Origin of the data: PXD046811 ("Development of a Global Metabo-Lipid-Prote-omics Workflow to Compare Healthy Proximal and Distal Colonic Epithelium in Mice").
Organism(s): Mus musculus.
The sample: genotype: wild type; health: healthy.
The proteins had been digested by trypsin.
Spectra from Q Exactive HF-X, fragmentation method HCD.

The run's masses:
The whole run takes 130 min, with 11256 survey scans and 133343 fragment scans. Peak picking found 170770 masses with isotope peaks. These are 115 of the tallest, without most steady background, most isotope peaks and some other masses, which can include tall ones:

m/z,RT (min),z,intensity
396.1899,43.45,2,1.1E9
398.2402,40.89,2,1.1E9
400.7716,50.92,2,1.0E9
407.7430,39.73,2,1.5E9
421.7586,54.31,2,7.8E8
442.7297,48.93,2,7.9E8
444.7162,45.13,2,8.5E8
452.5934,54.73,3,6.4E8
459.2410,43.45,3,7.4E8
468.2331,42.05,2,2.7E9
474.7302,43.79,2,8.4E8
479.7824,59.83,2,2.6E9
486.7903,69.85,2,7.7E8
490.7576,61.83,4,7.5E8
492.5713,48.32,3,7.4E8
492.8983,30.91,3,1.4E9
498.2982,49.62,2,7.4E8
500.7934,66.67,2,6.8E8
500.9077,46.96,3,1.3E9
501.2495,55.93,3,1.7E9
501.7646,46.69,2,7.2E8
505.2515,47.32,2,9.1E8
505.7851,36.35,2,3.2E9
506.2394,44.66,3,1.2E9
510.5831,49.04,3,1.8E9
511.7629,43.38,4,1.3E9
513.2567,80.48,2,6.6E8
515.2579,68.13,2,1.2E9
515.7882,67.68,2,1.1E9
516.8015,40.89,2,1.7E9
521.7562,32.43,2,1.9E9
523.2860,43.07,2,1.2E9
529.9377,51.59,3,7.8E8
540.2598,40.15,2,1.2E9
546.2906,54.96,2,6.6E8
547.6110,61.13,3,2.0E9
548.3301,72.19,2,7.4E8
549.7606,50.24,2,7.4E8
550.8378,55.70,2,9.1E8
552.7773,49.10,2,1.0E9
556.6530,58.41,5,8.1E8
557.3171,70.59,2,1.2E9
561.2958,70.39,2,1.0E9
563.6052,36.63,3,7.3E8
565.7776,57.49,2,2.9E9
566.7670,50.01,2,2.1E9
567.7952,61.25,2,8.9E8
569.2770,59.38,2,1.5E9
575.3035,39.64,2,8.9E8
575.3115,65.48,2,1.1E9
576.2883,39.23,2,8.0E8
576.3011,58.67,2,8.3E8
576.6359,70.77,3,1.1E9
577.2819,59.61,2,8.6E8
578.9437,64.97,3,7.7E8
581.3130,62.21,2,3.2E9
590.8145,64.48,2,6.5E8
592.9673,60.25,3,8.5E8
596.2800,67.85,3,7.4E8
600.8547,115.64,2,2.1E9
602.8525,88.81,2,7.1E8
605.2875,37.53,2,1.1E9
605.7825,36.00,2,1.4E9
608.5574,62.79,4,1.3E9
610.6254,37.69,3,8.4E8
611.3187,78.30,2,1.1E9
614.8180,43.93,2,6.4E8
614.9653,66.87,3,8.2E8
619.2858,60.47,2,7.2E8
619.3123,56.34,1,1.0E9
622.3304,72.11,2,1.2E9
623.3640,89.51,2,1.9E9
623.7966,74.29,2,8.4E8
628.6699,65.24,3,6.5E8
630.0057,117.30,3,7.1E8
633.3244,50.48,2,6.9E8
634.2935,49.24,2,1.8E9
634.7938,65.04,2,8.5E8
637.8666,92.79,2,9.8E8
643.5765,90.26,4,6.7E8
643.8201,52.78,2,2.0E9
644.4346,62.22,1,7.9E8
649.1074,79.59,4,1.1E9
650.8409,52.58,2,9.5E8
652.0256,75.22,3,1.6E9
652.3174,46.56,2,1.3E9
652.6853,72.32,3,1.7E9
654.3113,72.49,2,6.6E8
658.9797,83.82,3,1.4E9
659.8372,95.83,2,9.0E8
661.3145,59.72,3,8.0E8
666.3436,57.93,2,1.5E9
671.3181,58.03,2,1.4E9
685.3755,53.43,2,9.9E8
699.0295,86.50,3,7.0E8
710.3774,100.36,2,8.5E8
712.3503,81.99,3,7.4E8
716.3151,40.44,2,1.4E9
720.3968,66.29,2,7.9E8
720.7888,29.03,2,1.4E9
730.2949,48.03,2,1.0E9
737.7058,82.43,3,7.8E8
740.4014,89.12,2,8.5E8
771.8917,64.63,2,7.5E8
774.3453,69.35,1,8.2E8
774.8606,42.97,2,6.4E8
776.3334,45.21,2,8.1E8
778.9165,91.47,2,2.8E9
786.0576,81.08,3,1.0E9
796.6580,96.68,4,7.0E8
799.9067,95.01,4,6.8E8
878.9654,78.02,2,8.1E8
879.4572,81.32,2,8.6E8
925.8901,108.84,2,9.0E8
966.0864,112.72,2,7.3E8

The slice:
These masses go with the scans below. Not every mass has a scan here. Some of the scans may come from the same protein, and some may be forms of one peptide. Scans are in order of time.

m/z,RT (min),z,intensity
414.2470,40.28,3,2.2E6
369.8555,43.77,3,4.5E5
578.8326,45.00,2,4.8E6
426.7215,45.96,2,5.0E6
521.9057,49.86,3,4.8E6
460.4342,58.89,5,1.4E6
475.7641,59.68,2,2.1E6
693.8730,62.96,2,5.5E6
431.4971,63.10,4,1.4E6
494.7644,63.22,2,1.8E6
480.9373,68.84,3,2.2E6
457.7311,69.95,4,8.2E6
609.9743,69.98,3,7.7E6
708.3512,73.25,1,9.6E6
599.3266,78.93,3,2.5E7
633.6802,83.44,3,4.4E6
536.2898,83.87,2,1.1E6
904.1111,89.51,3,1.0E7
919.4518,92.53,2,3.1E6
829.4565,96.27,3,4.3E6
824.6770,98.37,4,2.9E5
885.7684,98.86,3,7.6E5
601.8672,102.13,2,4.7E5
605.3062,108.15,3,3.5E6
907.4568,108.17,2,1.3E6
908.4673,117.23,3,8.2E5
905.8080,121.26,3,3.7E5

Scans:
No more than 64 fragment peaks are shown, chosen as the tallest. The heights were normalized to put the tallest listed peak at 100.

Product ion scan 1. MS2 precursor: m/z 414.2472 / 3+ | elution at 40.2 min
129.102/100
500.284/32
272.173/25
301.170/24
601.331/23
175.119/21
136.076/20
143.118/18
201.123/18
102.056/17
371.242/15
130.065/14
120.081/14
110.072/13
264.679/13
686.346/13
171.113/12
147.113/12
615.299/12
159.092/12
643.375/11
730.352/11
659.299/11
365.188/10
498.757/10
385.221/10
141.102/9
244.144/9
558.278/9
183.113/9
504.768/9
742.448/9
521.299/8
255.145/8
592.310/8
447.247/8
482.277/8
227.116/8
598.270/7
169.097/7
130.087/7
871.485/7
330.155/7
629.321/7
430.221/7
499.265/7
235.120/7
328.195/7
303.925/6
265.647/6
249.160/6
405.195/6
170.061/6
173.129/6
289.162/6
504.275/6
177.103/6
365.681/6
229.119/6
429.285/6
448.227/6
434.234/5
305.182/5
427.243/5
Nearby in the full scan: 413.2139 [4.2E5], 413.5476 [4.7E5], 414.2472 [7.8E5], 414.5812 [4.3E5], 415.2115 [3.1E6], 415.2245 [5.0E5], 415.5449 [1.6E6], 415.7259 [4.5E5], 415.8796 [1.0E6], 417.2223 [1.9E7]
Best candidate: AKGLEVDVKGPK
Probability: 90%
Matched peaks: 129.10 (y1-H2O) | 102.06 (Imm-E) | 120.08 (b3-H2O^2) | 264.68 (y5^2) | 147.11 (y1) | 643.38 (y6) | 183.11 (b2-NH3) | 742.45 (y7) | 521.30 (y10^2) | 130.09 (y1-NH3) | 871.49 (y8) | 429.29 (y4) | 427.24 (y8-H2O^2)
Looks chimeric with: SRWQGEEVPR/3 at m/z 415.21, with 175.12 (y1) | 272.17 (y2) | 371.24 (y3) | 430.22 (b3) | 500.28 (y4) | 558.28 (b4) | 615.30 (b5) | 629.32 (y5) | 686.35 (y6)

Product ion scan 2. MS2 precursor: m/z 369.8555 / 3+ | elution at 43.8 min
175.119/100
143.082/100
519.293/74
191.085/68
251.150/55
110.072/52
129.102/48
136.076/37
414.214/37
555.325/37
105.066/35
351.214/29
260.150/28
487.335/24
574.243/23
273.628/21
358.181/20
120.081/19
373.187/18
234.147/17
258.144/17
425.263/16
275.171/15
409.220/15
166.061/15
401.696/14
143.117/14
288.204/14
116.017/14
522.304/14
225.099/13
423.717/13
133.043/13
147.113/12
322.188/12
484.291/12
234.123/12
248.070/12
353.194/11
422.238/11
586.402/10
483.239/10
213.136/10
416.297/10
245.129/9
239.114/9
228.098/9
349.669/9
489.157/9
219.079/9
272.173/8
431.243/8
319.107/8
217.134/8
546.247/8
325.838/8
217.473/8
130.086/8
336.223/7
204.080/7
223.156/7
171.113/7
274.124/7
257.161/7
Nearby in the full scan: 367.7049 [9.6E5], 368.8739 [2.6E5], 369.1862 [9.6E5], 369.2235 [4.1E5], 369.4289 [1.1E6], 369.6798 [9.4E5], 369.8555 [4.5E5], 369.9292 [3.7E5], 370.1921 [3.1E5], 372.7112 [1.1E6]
Best candidate: unassigned
A peptide near this m/z would explain some peaks: THAVLVALKR/3 at m/z 369.91, with 175.12 (y1) | 239.11 (b2) | 409.22 (b4) | 416.30 (y3) | 487.34 (y4) | 522.30 (b5) | 586.40 (y5)

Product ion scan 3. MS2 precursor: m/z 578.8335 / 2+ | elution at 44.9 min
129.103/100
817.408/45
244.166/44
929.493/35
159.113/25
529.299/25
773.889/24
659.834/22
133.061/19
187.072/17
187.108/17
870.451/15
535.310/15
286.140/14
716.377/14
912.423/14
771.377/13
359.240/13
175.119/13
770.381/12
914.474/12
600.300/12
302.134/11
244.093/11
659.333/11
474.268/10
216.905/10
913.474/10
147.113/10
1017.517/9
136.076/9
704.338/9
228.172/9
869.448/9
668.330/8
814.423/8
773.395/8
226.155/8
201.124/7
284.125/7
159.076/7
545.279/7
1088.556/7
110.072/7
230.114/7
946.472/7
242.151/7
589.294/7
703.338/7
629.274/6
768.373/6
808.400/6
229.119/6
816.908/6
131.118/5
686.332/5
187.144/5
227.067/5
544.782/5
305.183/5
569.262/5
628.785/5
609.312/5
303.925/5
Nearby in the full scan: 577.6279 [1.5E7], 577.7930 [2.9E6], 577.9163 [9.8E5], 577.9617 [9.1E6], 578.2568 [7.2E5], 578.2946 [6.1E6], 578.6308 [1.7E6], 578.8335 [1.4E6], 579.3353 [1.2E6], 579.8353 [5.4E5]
Best candidate: VKGDVDVTVPK
Probability: 75%
Could also be: VKGDVDVSLPK, probability 25%
Matched peaks (best match): 129.10 (y1-H2O) | 244.17 (y2) | 929.49 (y9) | 529.30 (y10^2) | 147.11 (y1) | 228.17 (b2) | 814.42 (b8) | 226.16 (y2-H2O)

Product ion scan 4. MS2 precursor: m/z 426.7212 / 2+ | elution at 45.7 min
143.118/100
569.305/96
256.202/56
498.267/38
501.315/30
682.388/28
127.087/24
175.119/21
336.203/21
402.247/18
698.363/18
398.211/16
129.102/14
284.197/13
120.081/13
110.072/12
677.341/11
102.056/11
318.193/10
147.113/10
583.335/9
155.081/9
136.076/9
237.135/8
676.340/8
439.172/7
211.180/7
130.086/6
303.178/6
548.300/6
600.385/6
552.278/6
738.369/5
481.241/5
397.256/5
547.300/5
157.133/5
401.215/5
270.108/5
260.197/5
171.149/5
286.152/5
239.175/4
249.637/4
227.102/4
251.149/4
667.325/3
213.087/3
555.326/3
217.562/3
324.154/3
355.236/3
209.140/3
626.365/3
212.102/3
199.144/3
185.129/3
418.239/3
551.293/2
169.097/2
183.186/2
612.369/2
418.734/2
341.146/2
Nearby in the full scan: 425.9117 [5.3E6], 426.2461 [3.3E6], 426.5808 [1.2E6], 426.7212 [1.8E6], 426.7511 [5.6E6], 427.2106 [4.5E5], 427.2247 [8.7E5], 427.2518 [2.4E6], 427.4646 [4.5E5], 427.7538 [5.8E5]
Best candidate: GPDWHLK
Probability: 99%
Matched peaks: 127.09 (a2) | 698.36 (y5) | 398.21 (y6^2) | 129.10 (y1-H2O) | 110.07 (Imm-H) | 147.11 (y1) | 583.34 (y4) | 155.08 (b2) | 130.09 (y1-NH3) | 397.26 (y3) | 270.11 (b3) | 260.20 (y2)
Looks chimeric with: HVVPNEVVVQR/3 at m/z 425.91, with 175.12 (y1) | 237.14 (b2) | 303.18 (y2) | 336.20 (b3) | 402.25 (y3) | 501.32 (y4) | 547.30 (b5) | 600.39 (y5) | 676.34 (b6)

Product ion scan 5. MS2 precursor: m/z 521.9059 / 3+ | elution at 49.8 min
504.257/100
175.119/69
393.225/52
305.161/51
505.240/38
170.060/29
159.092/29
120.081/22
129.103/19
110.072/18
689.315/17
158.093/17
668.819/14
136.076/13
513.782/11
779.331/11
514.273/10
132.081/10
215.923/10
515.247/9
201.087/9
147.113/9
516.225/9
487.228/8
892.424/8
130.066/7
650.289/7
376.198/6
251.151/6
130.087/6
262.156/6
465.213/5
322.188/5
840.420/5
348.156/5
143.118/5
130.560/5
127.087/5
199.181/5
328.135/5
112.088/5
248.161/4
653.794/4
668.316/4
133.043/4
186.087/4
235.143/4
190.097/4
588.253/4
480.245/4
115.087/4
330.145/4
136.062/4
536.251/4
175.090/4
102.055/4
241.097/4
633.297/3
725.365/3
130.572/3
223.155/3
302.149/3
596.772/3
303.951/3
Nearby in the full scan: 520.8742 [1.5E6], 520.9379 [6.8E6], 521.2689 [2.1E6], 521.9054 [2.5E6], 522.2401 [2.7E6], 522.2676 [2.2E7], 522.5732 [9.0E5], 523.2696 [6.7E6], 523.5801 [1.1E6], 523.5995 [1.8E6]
Best candidate: WANYHLENAGC[+57.0215]TK
Probability: 99%
Matched peaks: 159.09 (Imm-W) | 129.10 (y1-H2O) | 110.07 (Imm-H) | 689.32 (y12^2) | 136.08 (Imm-Y) | 779.33 (y7) | 515.25 (y9^2) | 147.11 (y1) | 516.23 (prec-NH3^3) | 892.42 (y8) | 650.29 (y6) | 130.09 (y1-NH3) | 465.21 (y4) | 328.14 (b5-NH3^2) | 248.16 (y2) | 653.79 (y11^2) | 133.04 (Imm-C(cam)) | 588.25 (y10-NH3^2) | 536.25 (y5) | 102.06 (Imm-E) | 596.77 (y10^2)

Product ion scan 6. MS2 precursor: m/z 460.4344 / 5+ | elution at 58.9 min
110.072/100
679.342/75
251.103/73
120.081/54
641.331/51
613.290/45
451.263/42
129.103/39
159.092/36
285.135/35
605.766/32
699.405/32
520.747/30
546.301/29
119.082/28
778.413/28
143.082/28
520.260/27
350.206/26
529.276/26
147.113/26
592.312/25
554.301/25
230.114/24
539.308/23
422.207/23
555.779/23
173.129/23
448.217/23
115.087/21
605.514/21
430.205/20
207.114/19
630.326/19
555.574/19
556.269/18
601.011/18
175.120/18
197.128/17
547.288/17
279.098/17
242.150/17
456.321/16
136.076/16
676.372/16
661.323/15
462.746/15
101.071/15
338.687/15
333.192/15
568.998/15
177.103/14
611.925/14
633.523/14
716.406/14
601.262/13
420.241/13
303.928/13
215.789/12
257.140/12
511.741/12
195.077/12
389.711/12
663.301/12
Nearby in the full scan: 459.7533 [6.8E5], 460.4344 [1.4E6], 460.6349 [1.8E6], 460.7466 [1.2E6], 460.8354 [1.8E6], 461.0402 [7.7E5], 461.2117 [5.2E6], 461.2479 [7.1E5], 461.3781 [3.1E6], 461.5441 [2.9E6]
Best candidate: SFRQPGTSLVDADTFHHQVR
Probability: 90%
Matched peaks: 110.07 (Imm-H) | 120.08 (Imm-F) | 613.29 (y10^2) | 520.26 (y8^2) | 539.31 (y4) | 422.21 (b8-H2O^2) | 555.78 (y9^2) | 207.11 (a2) | 630.33 (b12^2) | 175.12 (y1) | 676.37 (y5) | 462.75 (y7^2) | 101.07 (Imm-Q) | 338.69 (y5^2) | 511.74 (y8-NH3^2)

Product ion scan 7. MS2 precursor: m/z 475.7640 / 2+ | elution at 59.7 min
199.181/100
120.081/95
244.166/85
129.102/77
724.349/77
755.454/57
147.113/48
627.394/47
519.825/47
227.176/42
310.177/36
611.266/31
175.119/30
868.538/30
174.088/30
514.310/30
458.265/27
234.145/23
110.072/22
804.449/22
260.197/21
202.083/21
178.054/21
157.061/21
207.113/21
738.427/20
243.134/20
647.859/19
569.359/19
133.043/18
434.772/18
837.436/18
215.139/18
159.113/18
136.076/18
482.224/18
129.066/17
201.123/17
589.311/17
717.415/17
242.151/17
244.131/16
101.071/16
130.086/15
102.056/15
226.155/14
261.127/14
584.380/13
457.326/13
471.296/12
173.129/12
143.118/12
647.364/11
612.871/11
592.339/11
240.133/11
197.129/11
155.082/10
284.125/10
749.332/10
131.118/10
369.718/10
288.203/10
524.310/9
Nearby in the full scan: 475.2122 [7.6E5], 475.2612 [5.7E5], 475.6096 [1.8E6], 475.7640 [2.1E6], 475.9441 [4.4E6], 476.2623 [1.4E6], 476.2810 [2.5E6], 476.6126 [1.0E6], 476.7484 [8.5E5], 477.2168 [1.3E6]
Best candidate: LLIEGDYK
Probability: 99%
Matched peaks: 199.18 (a2) | 129.10 (y1-H2O) | 724.35 (y6) | 147.11 (y1) | 227.18 (b2) | 310.18 (y2) | 611.27 (y5) | 837.44 (y7) | 136.08 (Imm-Y) | 482.22 (y4) | 130.09 (y1-NH3) | 102.06 (Imm-E)
Looks chimeric with: NSSVGLIQLNRPK/3 at m/z 475.94, with 202.08 (b2) | 244.17 (y2) | 514.31 (y4) | 627.39 (y5) | 755.45 (y6) | 868.54 (y7)

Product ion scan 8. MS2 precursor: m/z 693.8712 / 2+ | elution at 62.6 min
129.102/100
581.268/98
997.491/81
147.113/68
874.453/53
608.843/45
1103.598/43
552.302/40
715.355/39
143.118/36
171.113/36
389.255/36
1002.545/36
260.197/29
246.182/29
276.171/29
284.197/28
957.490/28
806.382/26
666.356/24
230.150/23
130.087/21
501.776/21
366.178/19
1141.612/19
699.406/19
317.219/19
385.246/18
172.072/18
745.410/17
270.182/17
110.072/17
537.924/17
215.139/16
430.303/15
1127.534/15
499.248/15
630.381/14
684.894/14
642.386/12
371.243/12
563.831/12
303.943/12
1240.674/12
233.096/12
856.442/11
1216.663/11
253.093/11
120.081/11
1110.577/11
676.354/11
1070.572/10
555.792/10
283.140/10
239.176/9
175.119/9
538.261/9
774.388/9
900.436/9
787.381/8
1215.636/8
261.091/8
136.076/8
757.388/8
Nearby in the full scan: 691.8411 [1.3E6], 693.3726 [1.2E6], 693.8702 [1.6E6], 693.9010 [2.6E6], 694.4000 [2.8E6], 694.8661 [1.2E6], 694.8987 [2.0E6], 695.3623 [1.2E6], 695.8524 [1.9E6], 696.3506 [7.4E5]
Best candidate: MEGELKGPGIDIK
Probability: 80%
Could also be: FKLPGQPPASMGR with an M+1 precursor, probability 10%
Matched peaks (best match): 129.10 (y1-H2O) | 147.11 (y1) | 260.20 (y2) | 130.09 (y1-NH3) | 699.41 (y7) | 1127.53 (b11) | 642.39 (y6) | 563.83 (y11^2) | 233.10 (a2) | 261.09 (b2)
Looks chimeric with: GILTKEDAELAVK/2 at m/z 693.90, with 171.11 (b2) | 246.18 (y2) | 284.20 (b3) | 317.22 (y3) | 385.25 (b4) | 430.30 (y4) | 630.38 (y6) | 745.41 (y7) | 874.45 (y8) | 957.49 (b9) | 1002.55 (y9) | 1070.57 (b10) | 1103.60 (y10) | 1141.61 (b11) | 1240.67 (b12)

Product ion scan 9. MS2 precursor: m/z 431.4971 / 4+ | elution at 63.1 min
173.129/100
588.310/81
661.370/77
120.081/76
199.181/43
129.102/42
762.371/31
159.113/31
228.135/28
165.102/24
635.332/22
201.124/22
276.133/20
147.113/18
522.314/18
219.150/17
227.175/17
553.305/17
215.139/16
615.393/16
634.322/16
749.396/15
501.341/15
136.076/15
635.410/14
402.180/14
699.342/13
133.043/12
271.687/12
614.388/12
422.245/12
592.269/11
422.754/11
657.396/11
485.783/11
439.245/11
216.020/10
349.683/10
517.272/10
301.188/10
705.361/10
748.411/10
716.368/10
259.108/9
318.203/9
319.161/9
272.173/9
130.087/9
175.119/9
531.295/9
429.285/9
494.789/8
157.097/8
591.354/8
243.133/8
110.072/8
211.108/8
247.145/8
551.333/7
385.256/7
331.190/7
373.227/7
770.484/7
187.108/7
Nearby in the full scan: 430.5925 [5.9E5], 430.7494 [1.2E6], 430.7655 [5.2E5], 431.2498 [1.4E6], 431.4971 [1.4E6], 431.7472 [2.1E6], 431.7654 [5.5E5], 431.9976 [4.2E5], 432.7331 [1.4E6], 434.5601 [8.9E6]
Best candidate: IEGELKGPELDLKGPK
Probability: 90%
Matched peaks: 129.10 (y1-H2O) | 147.11 (y1) | 215.14 (a2) | 271.69 (y5^2) | 657.40 (y6) | 301.19 (y3) | 130.09 (y1-NH3) | 429.29 (y4) | 591.35 (y11^2) | 243.13 (b2) | 770.48 (y7)

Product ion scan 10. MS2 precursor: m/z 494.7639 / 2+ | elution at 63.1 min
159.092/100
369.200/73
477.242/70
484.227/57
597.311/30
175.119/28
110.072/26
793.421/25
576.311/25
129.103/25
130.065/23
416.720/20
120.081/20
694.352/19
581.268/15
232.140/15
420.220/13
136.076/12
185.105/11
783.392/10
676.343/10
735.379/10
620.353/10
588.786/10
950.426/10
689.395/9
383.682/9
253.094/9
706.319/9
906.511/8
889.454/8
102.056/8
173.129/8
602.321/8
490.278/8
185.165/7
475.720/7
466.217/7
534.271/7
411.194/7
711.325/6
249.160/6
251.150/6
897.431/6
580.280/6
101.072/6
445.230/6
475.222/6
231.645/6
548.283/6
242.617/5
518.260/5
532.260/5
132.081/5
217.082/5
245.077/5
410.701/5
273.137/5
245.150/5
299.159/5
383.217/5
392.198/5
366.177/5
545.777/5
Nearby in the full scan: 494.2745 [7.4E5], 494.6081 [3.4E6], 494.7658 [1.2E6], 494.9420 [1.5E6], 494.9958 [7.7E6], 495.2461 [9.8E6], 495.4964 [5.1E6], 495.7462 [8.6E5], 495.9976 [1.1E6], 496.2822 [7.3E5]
Best candidate: VGPDFQGLR
Probability: 90%
Matched peaks: 175.12 (y1) | 129.10 (a2) | 416.72 (y7^2) | 120.08 (Imm-F) | 735.38 (y6) | 620.35 (y5) | 889.45 (y8) | 101.07 (Imm-Q) | 445.23 (y8^2)
Looks chimeric with: SQIHDIVLVGGSTR/3 at m/z 494.61, with 420.22 (y4) | 477.24 (y5) | 576.31 (y6) | 581.27 (b5) | 689.40 (y7) | 694.35 (b6) | 793.42 (b7) | 906.51 (b8)

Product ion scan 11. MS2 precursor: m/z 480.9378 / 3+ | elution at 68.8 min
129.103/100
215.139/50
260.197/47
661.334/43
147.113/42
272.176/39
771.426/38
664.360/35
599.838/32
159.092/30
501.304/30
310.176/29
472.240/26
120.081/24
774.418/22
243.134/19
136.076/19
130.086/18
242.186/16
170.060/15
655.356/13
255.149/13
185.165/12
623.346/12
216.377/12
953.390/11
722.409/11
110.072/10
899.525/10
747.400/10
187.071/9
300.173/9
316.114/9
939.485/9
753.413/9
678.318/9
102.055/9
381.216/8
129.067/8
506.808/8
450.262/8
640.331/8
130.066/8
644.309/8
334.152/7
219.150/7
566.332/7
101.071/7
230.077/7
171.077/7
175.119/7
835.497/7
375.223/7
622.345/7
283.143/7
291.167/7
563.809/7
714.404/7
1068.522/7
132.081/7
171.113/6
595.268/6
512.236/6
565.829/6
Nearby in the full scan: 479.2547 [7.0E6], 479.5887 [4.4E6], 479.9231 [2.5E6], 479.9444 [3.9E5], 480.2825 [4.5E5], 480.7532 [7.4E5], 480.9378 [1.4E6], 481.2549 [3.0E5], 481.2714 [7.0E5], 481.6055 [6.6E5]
Compared with scan 9, this peptide measures about 282.17 Da lighter. The peaks in common include that scan's b2 and y1. Moved by the same mass, divided by the ion's charge: scan 9's y6 to 375.22 (y3 here), y11^2 to 450.26 (y8^2 here).
Best candidate: IEGELKGPELDLK
Probability: 99%
Matched peaks: 129.10 (y1-H2O) | 215.14 (a2) | 260.20 (y2) | 147.11 (y1) | 771.43 (y7) | 664.36 (y12^2) | 599.84 (y11^2) | 243.13 (b2) | 130.09 (y1-NH3) | 242.19 (y2-H2O) | 655.36 (y12-H2O^2) | 899.53 (y8) | 300.17 (y5-H2O^2) | 316.11 (EGE internal) | 753.41 (y7-H2O) | 102.06 (Imm-E) | 506.81 (y9^2) | 450.26 (y8^2) | 375.22 (y3) | 714.40 (y6)

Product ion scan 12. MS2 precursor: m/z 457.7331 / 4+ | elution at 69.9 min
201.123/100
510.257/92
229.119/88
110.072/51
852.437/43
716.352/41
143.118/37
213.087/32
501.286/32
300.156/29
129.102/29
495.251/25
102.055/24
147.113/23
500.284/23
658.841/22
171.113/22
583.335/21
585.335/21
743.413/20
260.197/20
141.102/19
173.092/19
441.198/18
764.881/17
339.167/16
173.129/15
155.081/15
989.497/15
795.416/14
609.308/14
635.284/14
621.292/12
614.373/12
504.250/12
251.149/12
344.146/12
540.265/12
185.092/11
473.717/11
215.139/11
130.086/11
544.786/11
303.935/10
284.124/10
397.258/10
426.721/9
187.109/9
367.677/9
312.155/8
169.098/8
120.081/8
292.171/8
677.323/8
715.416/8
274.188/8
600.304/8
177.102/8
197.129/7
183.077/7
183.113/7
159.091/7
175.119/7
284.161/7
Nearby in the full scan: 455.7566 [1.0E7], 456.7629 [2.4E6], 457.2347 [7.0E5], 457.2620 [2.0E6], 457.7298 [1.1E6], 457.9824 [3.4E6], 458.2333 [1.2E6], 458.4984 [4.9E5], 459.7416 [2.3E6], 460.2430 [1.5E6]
Against scan 4, the neutral mass is about 975.48 Da heavier. Shared peaks include that scan's y1, y2, y3 and y4.
Best candidate: VEAPDVEVHGPDWHLK
Probability: 99%
Matched peaks: 201.12 (a2) | 510.26 (y13^3) | 229.12 (b2) | 110.07 (Imm-H) | 852.44 (y7) | 716.35 (y12^2) | 213.09 (PD internal) | 300.16 (b3) | 129.10 (y1-H2O) | 495.25 (y8^2) | 102.06 (Imm-E) | 147.11 (y1) | 658.84 (y11^2) | 583.34 (y4) | 260.20 (y2) | 141.10 (AP-CO internal) | 441.20 (PDVE internal) | 764.88 (y13^2) | 155.08 (GP internal) | 989.50 (y8) | 795.42 (y6) | 609.31 (y10^2) | 251.15 (HL internal) | 344.15 (DVE internal) | 540.27 (PDVEV internal) | 185.09 (PD-CO internal) | 130.09 (y1-NH3) | 544.79 (y9^2) | 284.12 (APD internal) | 397.26 (y3) | 426.72 (y7^2) | 312.16 (PDV internal) | 169.10 (AP internal) | 292.17 (y4^2) | 677.32 (PDVEVH internal) | 600.30 (y10-H2O^2) | 159.09 (Imm-W)

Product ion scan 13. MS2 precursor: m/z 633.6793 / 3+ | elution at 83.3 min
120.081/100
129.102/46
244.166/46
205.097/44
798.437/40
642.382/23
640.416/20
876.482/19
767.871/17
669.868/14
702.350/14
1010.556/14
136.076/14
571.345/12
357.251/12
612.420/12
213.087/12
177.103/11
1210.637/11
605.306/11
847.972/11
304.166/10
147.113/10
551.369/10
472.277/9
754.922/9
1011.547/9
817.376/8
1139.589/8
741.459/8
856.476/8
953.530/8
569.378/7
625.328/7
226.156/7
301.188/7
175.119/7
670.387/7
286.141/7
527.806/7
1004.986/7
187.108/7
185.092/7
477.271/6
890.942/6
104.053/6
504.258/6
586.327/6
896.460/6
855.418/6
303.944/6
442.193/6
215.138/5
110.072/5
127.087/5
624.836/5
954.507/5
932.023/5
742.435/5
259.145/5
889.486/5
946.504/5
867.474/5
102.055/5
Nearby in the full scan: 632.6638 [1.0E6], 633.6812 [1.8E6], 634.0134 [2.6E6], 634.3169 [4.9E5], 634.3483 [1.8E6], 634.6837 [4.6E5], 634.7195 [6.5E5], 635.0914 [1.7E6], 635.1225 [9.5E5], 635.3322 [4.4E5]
Best candidate: FGVSGIKAEGPDVAVDLPK
Probability: 99%
Matched peaks: 120.08 (Imm-F) | 129.10 (y1-H2O) | 244.17 (y2) | 205.10 (b2) | 798.44 (y16^2) | 642.38 (y6) | 876.48 (y18^2) | 669.87 (y13^2) | 1010.56 (y10) | 571.35 (y5) | 357.25 (y3) | 213.09 (PD internal) | 177.10 (a2) | 1210.64 (y12) | 847.97 (y17^2) | 304.17 (b3) | 147.11 (y1) | 472.28 (y4) | 754.92 (y15^2) | 1139.59 (y11) | 741.46 (y7) | 856.48 (y8) | 953.53 (y9) | 226.16 (y2-H2O) | 286.14 (DVA internal) | 187.11 (VS internal) | 185.09 (PD-CO internal) | 477.27 (y9^2) | 742.44 (b8-H2O) | 889.49 (b9) | 946.50 (b10) | 867.47 (y18-H2O^2) | 102.06 (Imm-E)

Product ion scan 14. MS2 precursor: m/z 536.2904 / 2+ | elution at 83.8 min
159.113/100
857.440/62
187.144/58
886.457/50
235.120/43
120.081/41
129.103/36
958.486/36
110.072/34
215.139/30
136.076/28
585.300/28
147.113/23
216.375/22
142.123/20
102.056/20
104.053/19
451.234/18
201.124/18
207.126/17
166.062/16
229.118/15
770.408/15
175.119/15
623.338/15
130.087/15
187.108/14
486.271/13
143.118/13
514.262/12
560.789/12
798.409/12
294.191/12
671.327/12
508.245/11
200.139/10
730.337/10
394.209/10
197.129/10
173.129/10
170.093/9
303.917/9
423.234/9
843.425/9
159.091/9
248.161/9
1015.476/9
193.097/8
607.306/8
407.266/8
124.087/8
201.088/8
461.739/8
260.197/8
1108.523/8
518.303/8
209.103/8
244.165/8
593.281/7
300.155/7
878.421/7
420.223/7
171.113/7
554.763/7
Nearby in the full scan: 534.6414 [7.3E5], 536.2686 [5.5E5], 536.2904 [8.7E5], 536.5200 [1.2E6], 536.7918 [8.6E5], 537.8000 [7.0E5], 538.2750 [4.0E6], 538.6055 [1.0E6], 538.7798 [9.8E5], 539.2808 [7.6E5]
Best candidate: ITSFSEFIK
Probability: 99%
Matched peaks: 857.44 (y7) | 187.14 (a2) | 120.08 (Imm-F) | 129.10 (y1-H2O) | 958.49 (y8) | 215.14 (b2) | 147.11 (y1) | 102.06 (Imm-E) | 770.41 (y6) | 623.34 (y5) | 130.09 (y1-NH3) | 197.13 (b2-H2O) | 407.27 (y3) | 260.20 (y2) | 420.22 (y7-H2O^2)
Looks chimeric with: ERVEAVNMAEGIIHDTETK/4 at m/z 536.27, with 248.16 (y2) | 514.26 (b4) | 585.30 (b5) | 593.28 (y5) | 730.34 (y6) | 798.41 (b7) | 843.43 (y7)

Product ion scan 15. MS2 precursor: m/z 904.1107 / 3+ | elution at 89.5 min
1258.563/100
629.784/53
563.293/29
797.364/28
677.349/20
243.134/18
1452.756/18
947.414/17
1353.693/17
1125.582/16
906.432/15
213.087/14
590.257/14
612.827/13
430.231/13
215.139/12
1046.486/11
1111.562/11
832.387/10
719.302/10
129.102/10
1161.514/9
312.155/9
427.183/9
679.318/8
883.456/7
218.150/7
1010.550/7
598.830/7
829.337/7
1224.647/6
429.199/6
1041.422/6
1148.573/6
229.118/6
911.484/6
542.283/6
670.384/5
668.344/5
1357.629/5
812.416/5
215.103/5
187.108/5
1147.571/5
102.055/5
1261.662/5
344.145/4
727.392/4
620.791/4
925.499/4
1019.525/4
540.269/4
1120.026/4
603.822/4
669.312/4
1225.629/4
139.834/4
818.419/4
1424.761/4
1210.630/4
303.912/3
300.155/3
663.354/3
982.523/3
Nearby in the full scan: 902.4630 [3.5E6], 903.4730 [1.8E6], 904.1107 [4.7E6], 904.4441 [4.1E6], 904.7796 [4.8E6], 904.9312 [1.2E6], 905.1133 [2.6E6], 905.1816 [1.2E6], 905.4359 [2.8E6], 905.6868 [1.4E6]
Best candidate: LEGELKGPSVDVEVPDVDLEC[+57.0215]PDAK
Probability: 99%
Matched peaks: 1258.56 (y11) | 629.78 (y11^2) | 563.29 (b11^2) | 677.35 (b13^2) | 243.13 (b2) | 1452.76 (b14) | 947.41 (y8) | 1353.69 (b13) | 1125.58 (b11) | 213.09 (PD internal) | 590.26 (y5) | 612.83 (b12^2) | 430.23 (y4) | 215.14 (a2) | 1046.49 (y9) | 832.39 (y7) | 719.30 (y6) | 129.10 (y1-H2O) | 1161.51 (y10) | 312.16 (VPD internal) | 427.18 (PDVD internal) | 679.32 (y12^2) | 218.15 (y2) | 1010.55 (b10) | 1224.65 (b12) | 429.20 (b4) | 229.12 (VE internal) | 911.48 (b9) | 542.28 (b5) | 670.38 (b6) | 668.34 (b13-H2O^2) | 1357.63 (y12) | 215.10 (VD internal) | 187.11 (SV internal) | 102.06 (Imm-E) | 344.15 (DVE internal) | 727.39 (b7) | 540.27 (PDVDL internal) | 603.82 (b12-H2O^2) | 669.31 (PDVDLE internal) | 1424.76 (a14) | 300.16 (b3)

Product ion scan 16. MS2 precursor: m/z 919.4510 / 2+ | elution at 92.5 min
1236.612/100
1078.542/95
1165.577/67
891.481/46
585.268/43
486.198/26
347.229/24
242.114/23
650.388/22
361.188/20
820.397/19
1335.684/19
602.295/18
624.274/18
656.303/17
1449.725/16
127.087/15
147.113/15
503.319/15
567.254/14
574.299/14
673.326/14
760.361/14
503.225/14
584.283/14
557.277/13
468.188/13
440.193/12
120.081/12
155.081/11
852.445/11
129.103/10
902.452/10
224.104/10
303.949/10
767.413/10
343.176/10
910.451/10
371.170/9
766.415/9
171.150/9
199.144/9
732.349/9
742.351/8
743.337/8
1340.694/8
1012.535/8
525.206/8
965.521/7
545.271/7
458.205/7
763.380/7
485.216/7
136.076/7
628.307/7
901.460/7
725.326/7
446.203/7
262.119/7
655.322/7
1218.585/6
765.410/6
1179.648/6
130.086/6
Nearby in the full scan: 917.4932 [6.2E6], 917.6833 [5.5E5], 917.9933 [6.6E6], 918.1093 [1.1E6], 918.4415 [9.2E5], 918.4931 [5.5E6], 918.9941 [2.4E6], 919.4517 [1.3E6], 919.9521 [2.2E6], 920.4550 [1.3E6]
Best candidate: GPSFNVASPESDFGVSLK
Probability: 99%
Matched peaks: 1236.61 (y12) | 1078.54 (y10) | 1165.58 (y11) | 585.27 (b6-NH3) | 486.20 (b5-NH3) | 347.23 (y3) | 242.11 (b3) | 650.39 (y6) | 361.19 (FNV internal) | 1335.68 (y13) | 602.30 (b6) | 656.30 (b7-NH3) | 1449.73 (y14) | 127.09 (a2) | 147.11 (y1) | 503.32 (y5) | 574.30 (a6) | 673.33 (b7) | 760.36 (b8) | 503.23 (b5) | 584.28 (b6-H2O) | 120.08 (Imm-F) | 155.08 (b2) | 852.45 (y8) | 129.10 (y1-H2O) | 224.10 (b3-H2O) | 910.45 (prec-H2O^2) | 371.17 (b4-H2O) | 742.35 (b8-H2O) | 743.34 (b8-NH3) | 545.27 (PSFNV internal) | 485.22 (b5-H2O) | 446.20 (PSFN internal) | 262.12 (FN internal) | 655.32 (b7-H2O) | 765.41 (y7) | 130.09 (y1-NH3)

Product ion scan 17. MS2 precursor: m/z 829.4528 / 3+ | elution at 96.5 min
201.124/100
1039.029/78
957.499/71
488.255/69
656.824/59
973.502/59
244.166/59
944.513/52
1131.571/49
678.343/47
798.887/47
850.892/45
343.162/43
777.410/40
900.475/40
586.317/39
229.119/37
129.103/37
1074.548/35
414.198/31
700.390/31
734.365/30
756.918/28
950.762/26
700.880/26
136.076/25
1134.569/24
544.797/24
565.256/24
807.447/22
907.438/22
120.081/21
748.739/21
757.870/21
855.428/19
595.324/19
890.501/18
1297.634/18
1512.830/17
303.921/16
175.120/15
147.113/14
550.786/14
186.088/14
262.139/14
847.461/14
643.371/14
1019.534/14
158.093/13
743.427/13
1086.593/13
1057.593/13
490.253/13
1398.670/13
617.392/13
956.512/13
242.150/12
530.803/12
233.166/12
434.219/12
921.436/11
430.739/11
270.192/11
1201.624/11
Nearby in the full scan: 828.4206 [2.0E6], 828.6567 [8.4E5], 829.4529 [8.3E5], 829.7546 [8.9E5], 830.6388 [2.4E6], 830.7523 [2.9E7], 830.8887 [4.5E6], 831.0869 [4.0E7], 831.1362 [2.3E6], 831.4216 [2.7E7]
Best candidate: LEGPHLSLKGPGVDLPSVDLSMPK
Probability: 90%
Matched peaks: 973.50 (y9) | 244.17 (y2) | 129.10 (y1-H2O) | 700.88 (b14^2) | 748.74 (y22^3) | 147.11 (y1) | 847.46 (b8) | 643.37 (b13^2) | 1086.59 (y10) | 956.51 (b19^2) | 1201.62 (y11)
Looks chimeric with: RIPIHNEDITYDELVLMMQR/3 at m/z 829.42, with 175.12 (y1) | 270.19 (b2) | 434.22 (y3) | 565.26 (y4) | 617.39 (b5) | 678.34 (y5) | 777.41 (y6) | 890.50 (y7) | 1019.53 (y8) | 1134.57 (y9) | 1297.63 (y10) | 1398.67 (y11)

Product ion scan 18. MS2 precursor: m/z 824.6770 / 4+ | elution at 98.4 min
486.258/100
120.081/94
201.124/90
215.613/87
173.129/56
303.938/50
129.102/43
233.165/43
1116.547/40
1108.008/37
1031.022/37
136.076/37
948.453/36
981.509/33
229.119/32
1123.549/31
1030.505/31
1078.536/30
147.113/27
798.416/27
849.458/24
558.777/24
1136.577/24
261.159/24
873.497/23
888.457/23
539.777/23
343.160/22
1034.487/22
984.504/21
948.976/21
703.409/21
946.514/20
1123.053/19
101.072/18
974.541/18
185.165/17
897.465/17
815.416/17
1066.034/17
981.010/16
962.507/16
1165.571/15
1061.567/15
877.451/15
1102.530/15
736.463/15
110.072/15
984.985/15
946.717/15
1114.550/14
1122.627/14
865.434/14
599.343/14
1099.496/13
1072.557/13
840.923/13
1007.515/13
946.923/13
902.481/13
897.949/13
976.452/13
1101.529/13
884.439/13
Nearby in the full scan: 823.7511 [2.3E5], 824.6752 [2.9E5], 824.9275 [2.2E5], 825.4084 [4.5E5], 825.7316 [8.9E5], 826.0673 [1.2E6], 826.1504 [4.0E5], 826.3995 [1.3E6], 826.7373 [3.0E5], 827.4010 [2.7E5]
Compared with scan 16, this peptide measures about 1457.79 Da heavier. Recurring here: scan 16's y1, y10 and y11.
Best candidate: GSGLGLHGAVPDIGVKGPSFNVASPESDFGVSLK
Probability: 60%
Could also be: none of these, probability 40%
Matched peaks: 120.08 (Imm-F) | 129.10 (y1-H2O) | 981.51 (b21^2 M+1) | 1078.54 (y10) | 147.11 (y1) | 798.42 (b18-NH3^2) | 849.46 (b10) | 539.78 (y10^2) | 946.51 (b11) | 815.42 (b26^3) | 981.01 (b21^2) | 1165.57 (y11) | 110.07 (Imm-H)

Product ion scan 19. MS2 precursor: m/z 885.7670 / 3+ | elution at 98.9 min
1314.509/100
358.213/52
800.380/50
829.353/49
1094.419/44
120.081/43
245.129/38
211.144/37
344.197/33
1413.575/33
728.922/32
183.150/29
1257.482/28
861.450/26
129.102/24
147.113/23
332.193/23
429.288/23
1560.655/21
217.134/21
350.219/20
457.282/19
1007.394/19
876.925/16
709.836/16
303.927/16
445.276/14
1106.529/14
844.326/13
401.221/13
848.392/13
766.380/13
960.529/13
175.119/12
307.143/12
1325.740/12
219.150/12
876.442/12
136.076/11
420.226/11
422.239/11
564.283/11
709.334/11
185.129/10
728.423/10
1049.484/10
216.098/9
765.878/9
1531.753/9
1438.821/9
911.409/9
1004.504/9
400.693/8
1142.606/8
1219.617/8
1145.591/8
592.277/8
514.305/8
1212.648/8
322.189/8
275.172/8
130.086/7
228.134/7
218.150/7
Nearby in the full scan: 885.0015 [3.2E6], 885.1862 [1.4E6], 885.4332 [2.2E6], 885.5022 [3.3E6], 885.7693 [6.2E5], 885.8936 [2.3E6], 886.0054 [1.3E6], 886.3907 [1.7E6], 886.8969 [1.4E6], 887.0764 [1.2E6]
Best candidate: HVIPM[+15.9949]NPNTDDLFNAVGDGIVLC[+57.0215]K
Probability: 90%
Matched peaks: 120.08 (Imm-F) | 861.45 (y8) | 129.10 (y1-H2O) | 147.11 (y1) | 350.22 (b3) | 848.39 (b15^2) | 307.14 (y2) | 420.23 (y3) | 1145.59 (y11) | 130.09 (y1-NH3)

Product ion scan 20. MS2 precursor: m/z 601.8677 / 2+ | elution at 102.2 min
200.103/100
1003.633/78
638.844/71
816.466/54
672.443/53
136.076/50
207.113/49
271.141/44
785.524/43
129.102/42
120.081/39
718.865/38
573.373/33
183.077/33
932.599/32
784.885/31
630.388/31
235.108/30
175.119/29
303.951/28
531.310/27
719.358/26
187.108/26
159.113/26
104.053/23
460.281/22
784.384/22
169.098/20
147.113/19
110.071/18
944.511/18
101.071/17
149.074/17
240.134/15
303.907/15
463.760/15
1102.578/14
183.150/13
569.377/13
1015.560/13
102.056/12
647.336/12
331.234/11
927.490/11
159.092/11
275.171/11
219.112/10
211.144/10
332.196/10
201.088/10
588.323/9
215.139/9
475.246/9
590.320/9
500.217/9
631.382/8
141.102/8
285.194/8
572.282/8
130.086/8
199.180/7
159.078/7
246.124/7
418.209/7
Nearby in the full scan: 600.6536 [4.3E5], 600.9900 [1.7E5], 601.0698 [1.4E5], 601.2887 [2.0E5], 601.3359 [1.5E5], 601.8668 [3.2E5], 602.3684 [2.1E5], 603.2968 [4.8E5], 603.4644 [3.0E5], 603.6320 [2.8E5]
Best candidate: AQAFLVLTALR
Probability: 99%
Matched peaks: 200.10 (b2) | 1003.63 (y9) | 672.44 (y6) | 271.14 (b3) | 785.52 (y7) | 120.08 (Imm-F) | 573.37 (y5) | 183.08 (b2-NH3) | 932.60 (y8) | 175.12 (y1) | 101.07 (Imm-Q) | 332.20 (AFL internal) | 418.21 (b4)

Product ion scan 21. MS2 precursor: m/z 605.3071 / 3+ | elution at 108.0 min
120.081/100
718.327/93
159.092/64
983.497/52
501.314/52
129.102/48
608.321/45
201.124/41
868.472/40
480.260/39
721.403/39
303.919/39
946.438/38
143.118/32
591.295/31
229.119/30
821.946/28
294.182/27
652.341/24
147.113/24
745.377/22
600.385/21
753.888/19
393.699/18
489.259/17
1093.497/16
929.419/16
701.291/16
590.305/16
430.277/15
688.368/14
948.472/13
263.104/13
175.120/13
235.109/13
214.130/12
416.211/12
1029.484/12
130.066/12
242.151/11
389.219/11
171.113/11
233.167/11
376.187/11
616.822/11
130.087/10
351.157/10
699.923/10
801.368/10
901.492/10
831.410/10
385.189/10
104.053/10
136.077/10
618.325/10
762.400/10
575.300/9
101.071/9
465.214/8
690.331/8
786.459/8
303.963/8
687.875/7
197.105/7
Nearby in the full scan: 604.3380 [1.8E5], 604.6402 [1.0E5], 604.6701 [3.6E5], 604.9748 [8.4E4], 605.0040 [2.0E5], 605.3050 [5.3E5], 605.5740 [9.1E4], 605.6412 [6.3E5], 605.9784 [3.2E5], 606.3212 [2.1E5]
Best candidate: GRFQDNLDFIQWFK
Probability: 99%
Matched peaks: 120.08 (Imm-F) | 718.33 (b6) | 159.09 (Imm-W) | 983.50 (y7) | 129.10 (y1-H2O) | 608.32 (y4) | 201.12 (LD-CO internal) | 868.47 (y6) | 480.26 (y3) | 721.40 (y5) | 946.44 (b8) | 591.30 (y4-NH3) | 229.12 (LD internal) | 294.18 (y2) | 147.11 (y1) | 489.26 (b4) | 1093.50 (b9) | 929.42 (b8-NH3) | 590.31 (y4-H2O) | 263.10 (DF internal) | 235.11 (DF-CO internal) | 214.13 (b2) | 416.21 (b7^2) | 242.15 (IQ internal) | 389.22 (FIQ internal) | 376.19 (LDF internal) | 130.09 (y1-NH3) | 351.16 (b6-NH3^2) | 831.41 (b7) | 575.30 (FIQW internal) | 101.07 (Imm-Q) | 465.21 (b8-NH3^2) | 690.33 (a6) | 197.11 (b2-NH3)

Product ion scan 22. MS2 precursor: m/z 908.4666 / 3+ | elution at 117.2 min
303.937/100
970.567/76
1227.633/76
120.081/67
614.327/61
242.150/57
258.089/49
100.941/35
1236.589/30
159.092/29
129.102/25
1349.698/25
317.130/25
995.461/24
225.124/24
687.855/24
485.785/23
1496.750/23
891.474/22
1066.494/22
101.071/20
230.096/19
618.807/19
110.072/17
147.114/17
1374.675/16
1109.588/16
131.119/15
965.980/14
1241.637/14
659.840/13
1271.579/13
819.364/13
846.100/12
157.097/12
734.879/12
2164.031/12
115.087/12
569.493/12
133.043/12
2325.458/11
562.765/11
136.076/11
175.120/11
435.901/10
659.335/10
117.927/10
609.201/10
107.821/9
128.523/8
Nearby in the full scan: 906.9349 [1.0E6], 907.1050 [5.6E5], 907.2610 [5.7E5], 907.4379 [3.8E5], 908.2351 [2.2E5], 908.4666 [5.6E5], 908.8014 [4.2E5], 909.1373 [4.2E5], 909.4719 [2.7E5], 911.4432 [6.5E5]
Best candidate: IQWVDDTHAIGIFPC[+57.0215]PASALEALAK
Probability: 90%
Matched peaks: 970.57 (y10) | 1227.63 (y12) | 120.08 (Imm-F) | 614.33 (y12^2) | 242.15 (b2) | 258.09 (PC[+57.0215] internal) | 1236.59 (b11) | 159.09 (Imm-W) | 129.10 (y1-H2O) | 1349.70 (b12) | 995.46 (b8) | 225.12 (b2-NH3) | 687.86 (y13^2) | 485.79 (y10^2) | 1496.75 (b13) | 1066.49 (b9) | 101.07 (Imm-Q) | 230.10 (PC[+57.0215]-CO internal) | 618.81 (b11^2) | 110.07 (Imm-H) | 147.11 (y1) | 1241.64 (y23^2) | 133.04 (Imm-C(cam))

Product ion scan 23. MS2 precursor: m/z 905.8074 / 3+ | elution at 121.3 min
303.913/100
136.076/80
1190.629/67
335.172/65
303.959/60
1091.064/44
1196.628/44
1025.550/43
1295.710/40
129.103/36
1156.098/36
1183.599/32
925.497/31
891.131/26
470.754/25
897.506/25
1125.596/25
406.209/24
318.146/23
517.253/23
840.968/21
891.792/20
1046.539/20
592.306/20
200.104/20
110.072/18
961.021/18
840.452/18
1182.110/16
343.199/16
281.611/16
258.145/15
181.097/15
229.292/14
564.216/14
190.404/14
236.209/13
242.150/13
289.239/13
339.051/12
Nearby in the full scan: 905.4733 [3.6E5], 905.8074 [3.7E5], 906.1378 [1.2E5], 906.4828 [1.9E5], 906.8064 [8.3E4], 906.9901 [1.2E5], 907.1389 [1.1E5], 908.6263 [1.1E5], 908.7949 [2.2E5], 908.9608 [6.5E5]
Best candidate: none found

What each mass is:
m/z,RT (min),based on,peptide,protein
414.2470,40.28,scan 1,AKGLEVDVKGPK,Ahnak
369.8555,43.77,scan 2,unknown,-
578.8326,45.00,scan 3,VKGDVDVTVPK (uncertain),"Ahnak, if the peptide is right"
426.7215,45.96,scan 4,GPDWHLK,Ahnak
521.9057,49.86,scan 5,WANYHLENAGC[+57.0215]TK,Lcp1
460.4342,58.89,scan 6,SFRQPGTSLVDADTFHHQVR,Emd
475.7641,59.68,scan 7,LLIEGDYK,Gvin1
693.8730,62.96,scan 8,MEGELKGPGIDIK (uncertain),"Ahnak, if the peptide is right"
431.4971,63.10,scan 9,IEGELKGPELDLKGPK,Ahnak
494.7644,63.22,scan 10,VGPDFQGLR,Pgghg
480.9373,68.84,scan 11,IEGELKGPELDLK,Ahnak
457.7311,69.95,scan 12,VEAPDVEVHGPDWHLK,Ahnak
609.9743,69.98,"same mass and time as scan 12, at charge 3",VEAPDVEVHGPDWHLK,Ahnak
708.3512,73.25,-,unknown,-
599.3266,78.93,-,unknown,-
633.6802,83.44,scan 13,FGVSGIKAEGPDVAVDLPK,Ahnak
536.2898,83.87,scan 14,ITSFSEFIK,Gvin1
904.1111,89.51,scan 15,LEGELKGPSVDVEVPDVDLEC[+57.0215]PDAK,Ahnak
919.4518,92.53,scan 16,GPSFNVASPESDFGVSLK,Ahnak
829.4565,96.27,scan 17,LEGPHLSLKGPGVDLPSVDLSMPK,Ahnak
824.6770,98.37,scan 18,GSGLGLHGAVPDIGVKGPSFNVASPESDFGVSLK (uncertain),"Ahnak, if the peptide is right"
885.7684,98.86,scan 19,HVIPM[+15.9949]NPNTDDLFNAVGDGIVLC[+57.0215]K,Lcp1
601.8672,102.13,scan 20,AQAFLVLTALR,Gvin1
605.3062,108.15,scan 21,GRFQDNLDFIQWFK,Mapre2
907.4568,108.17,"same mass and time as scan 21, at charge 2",GRFQDNLDFIQWFK,Mapre2
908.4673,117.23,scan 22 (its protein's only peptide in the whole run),IQWVDDTHAIGIFPC[+57.0215]PASALEALAK,R3hcc1 (rests on one peptide)
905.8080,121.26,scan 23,unknown,-

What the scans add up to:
- Scans 1, 4, 9, 11, 12, 13, 15, 16 and 17: 9 peptides of AHNAK nucleoprotein (Ahnak, E9Q616). These scans cover residues 604-615, 1246-1252, 1613-1628, 1992-2016, 2321-2336, 3210-3228, 5053-5076 and 5318-5335 of its 5656 residues. Scans 3, 8 and 18 may belong here too.
- Scans 5 and 19: 2 peptides of Plastin-2 (Lcp1, Q61233). These scans cover residues 142-165 and 273-285 of its 627 residues.
- Scans 7, 14 and 20: 3 peptides of Interferon-induced very large GTPase 1 (Gvin1, Q80SU7). These scans cover residues 636-644, 750-760 and 814-821 of its 2427 residues.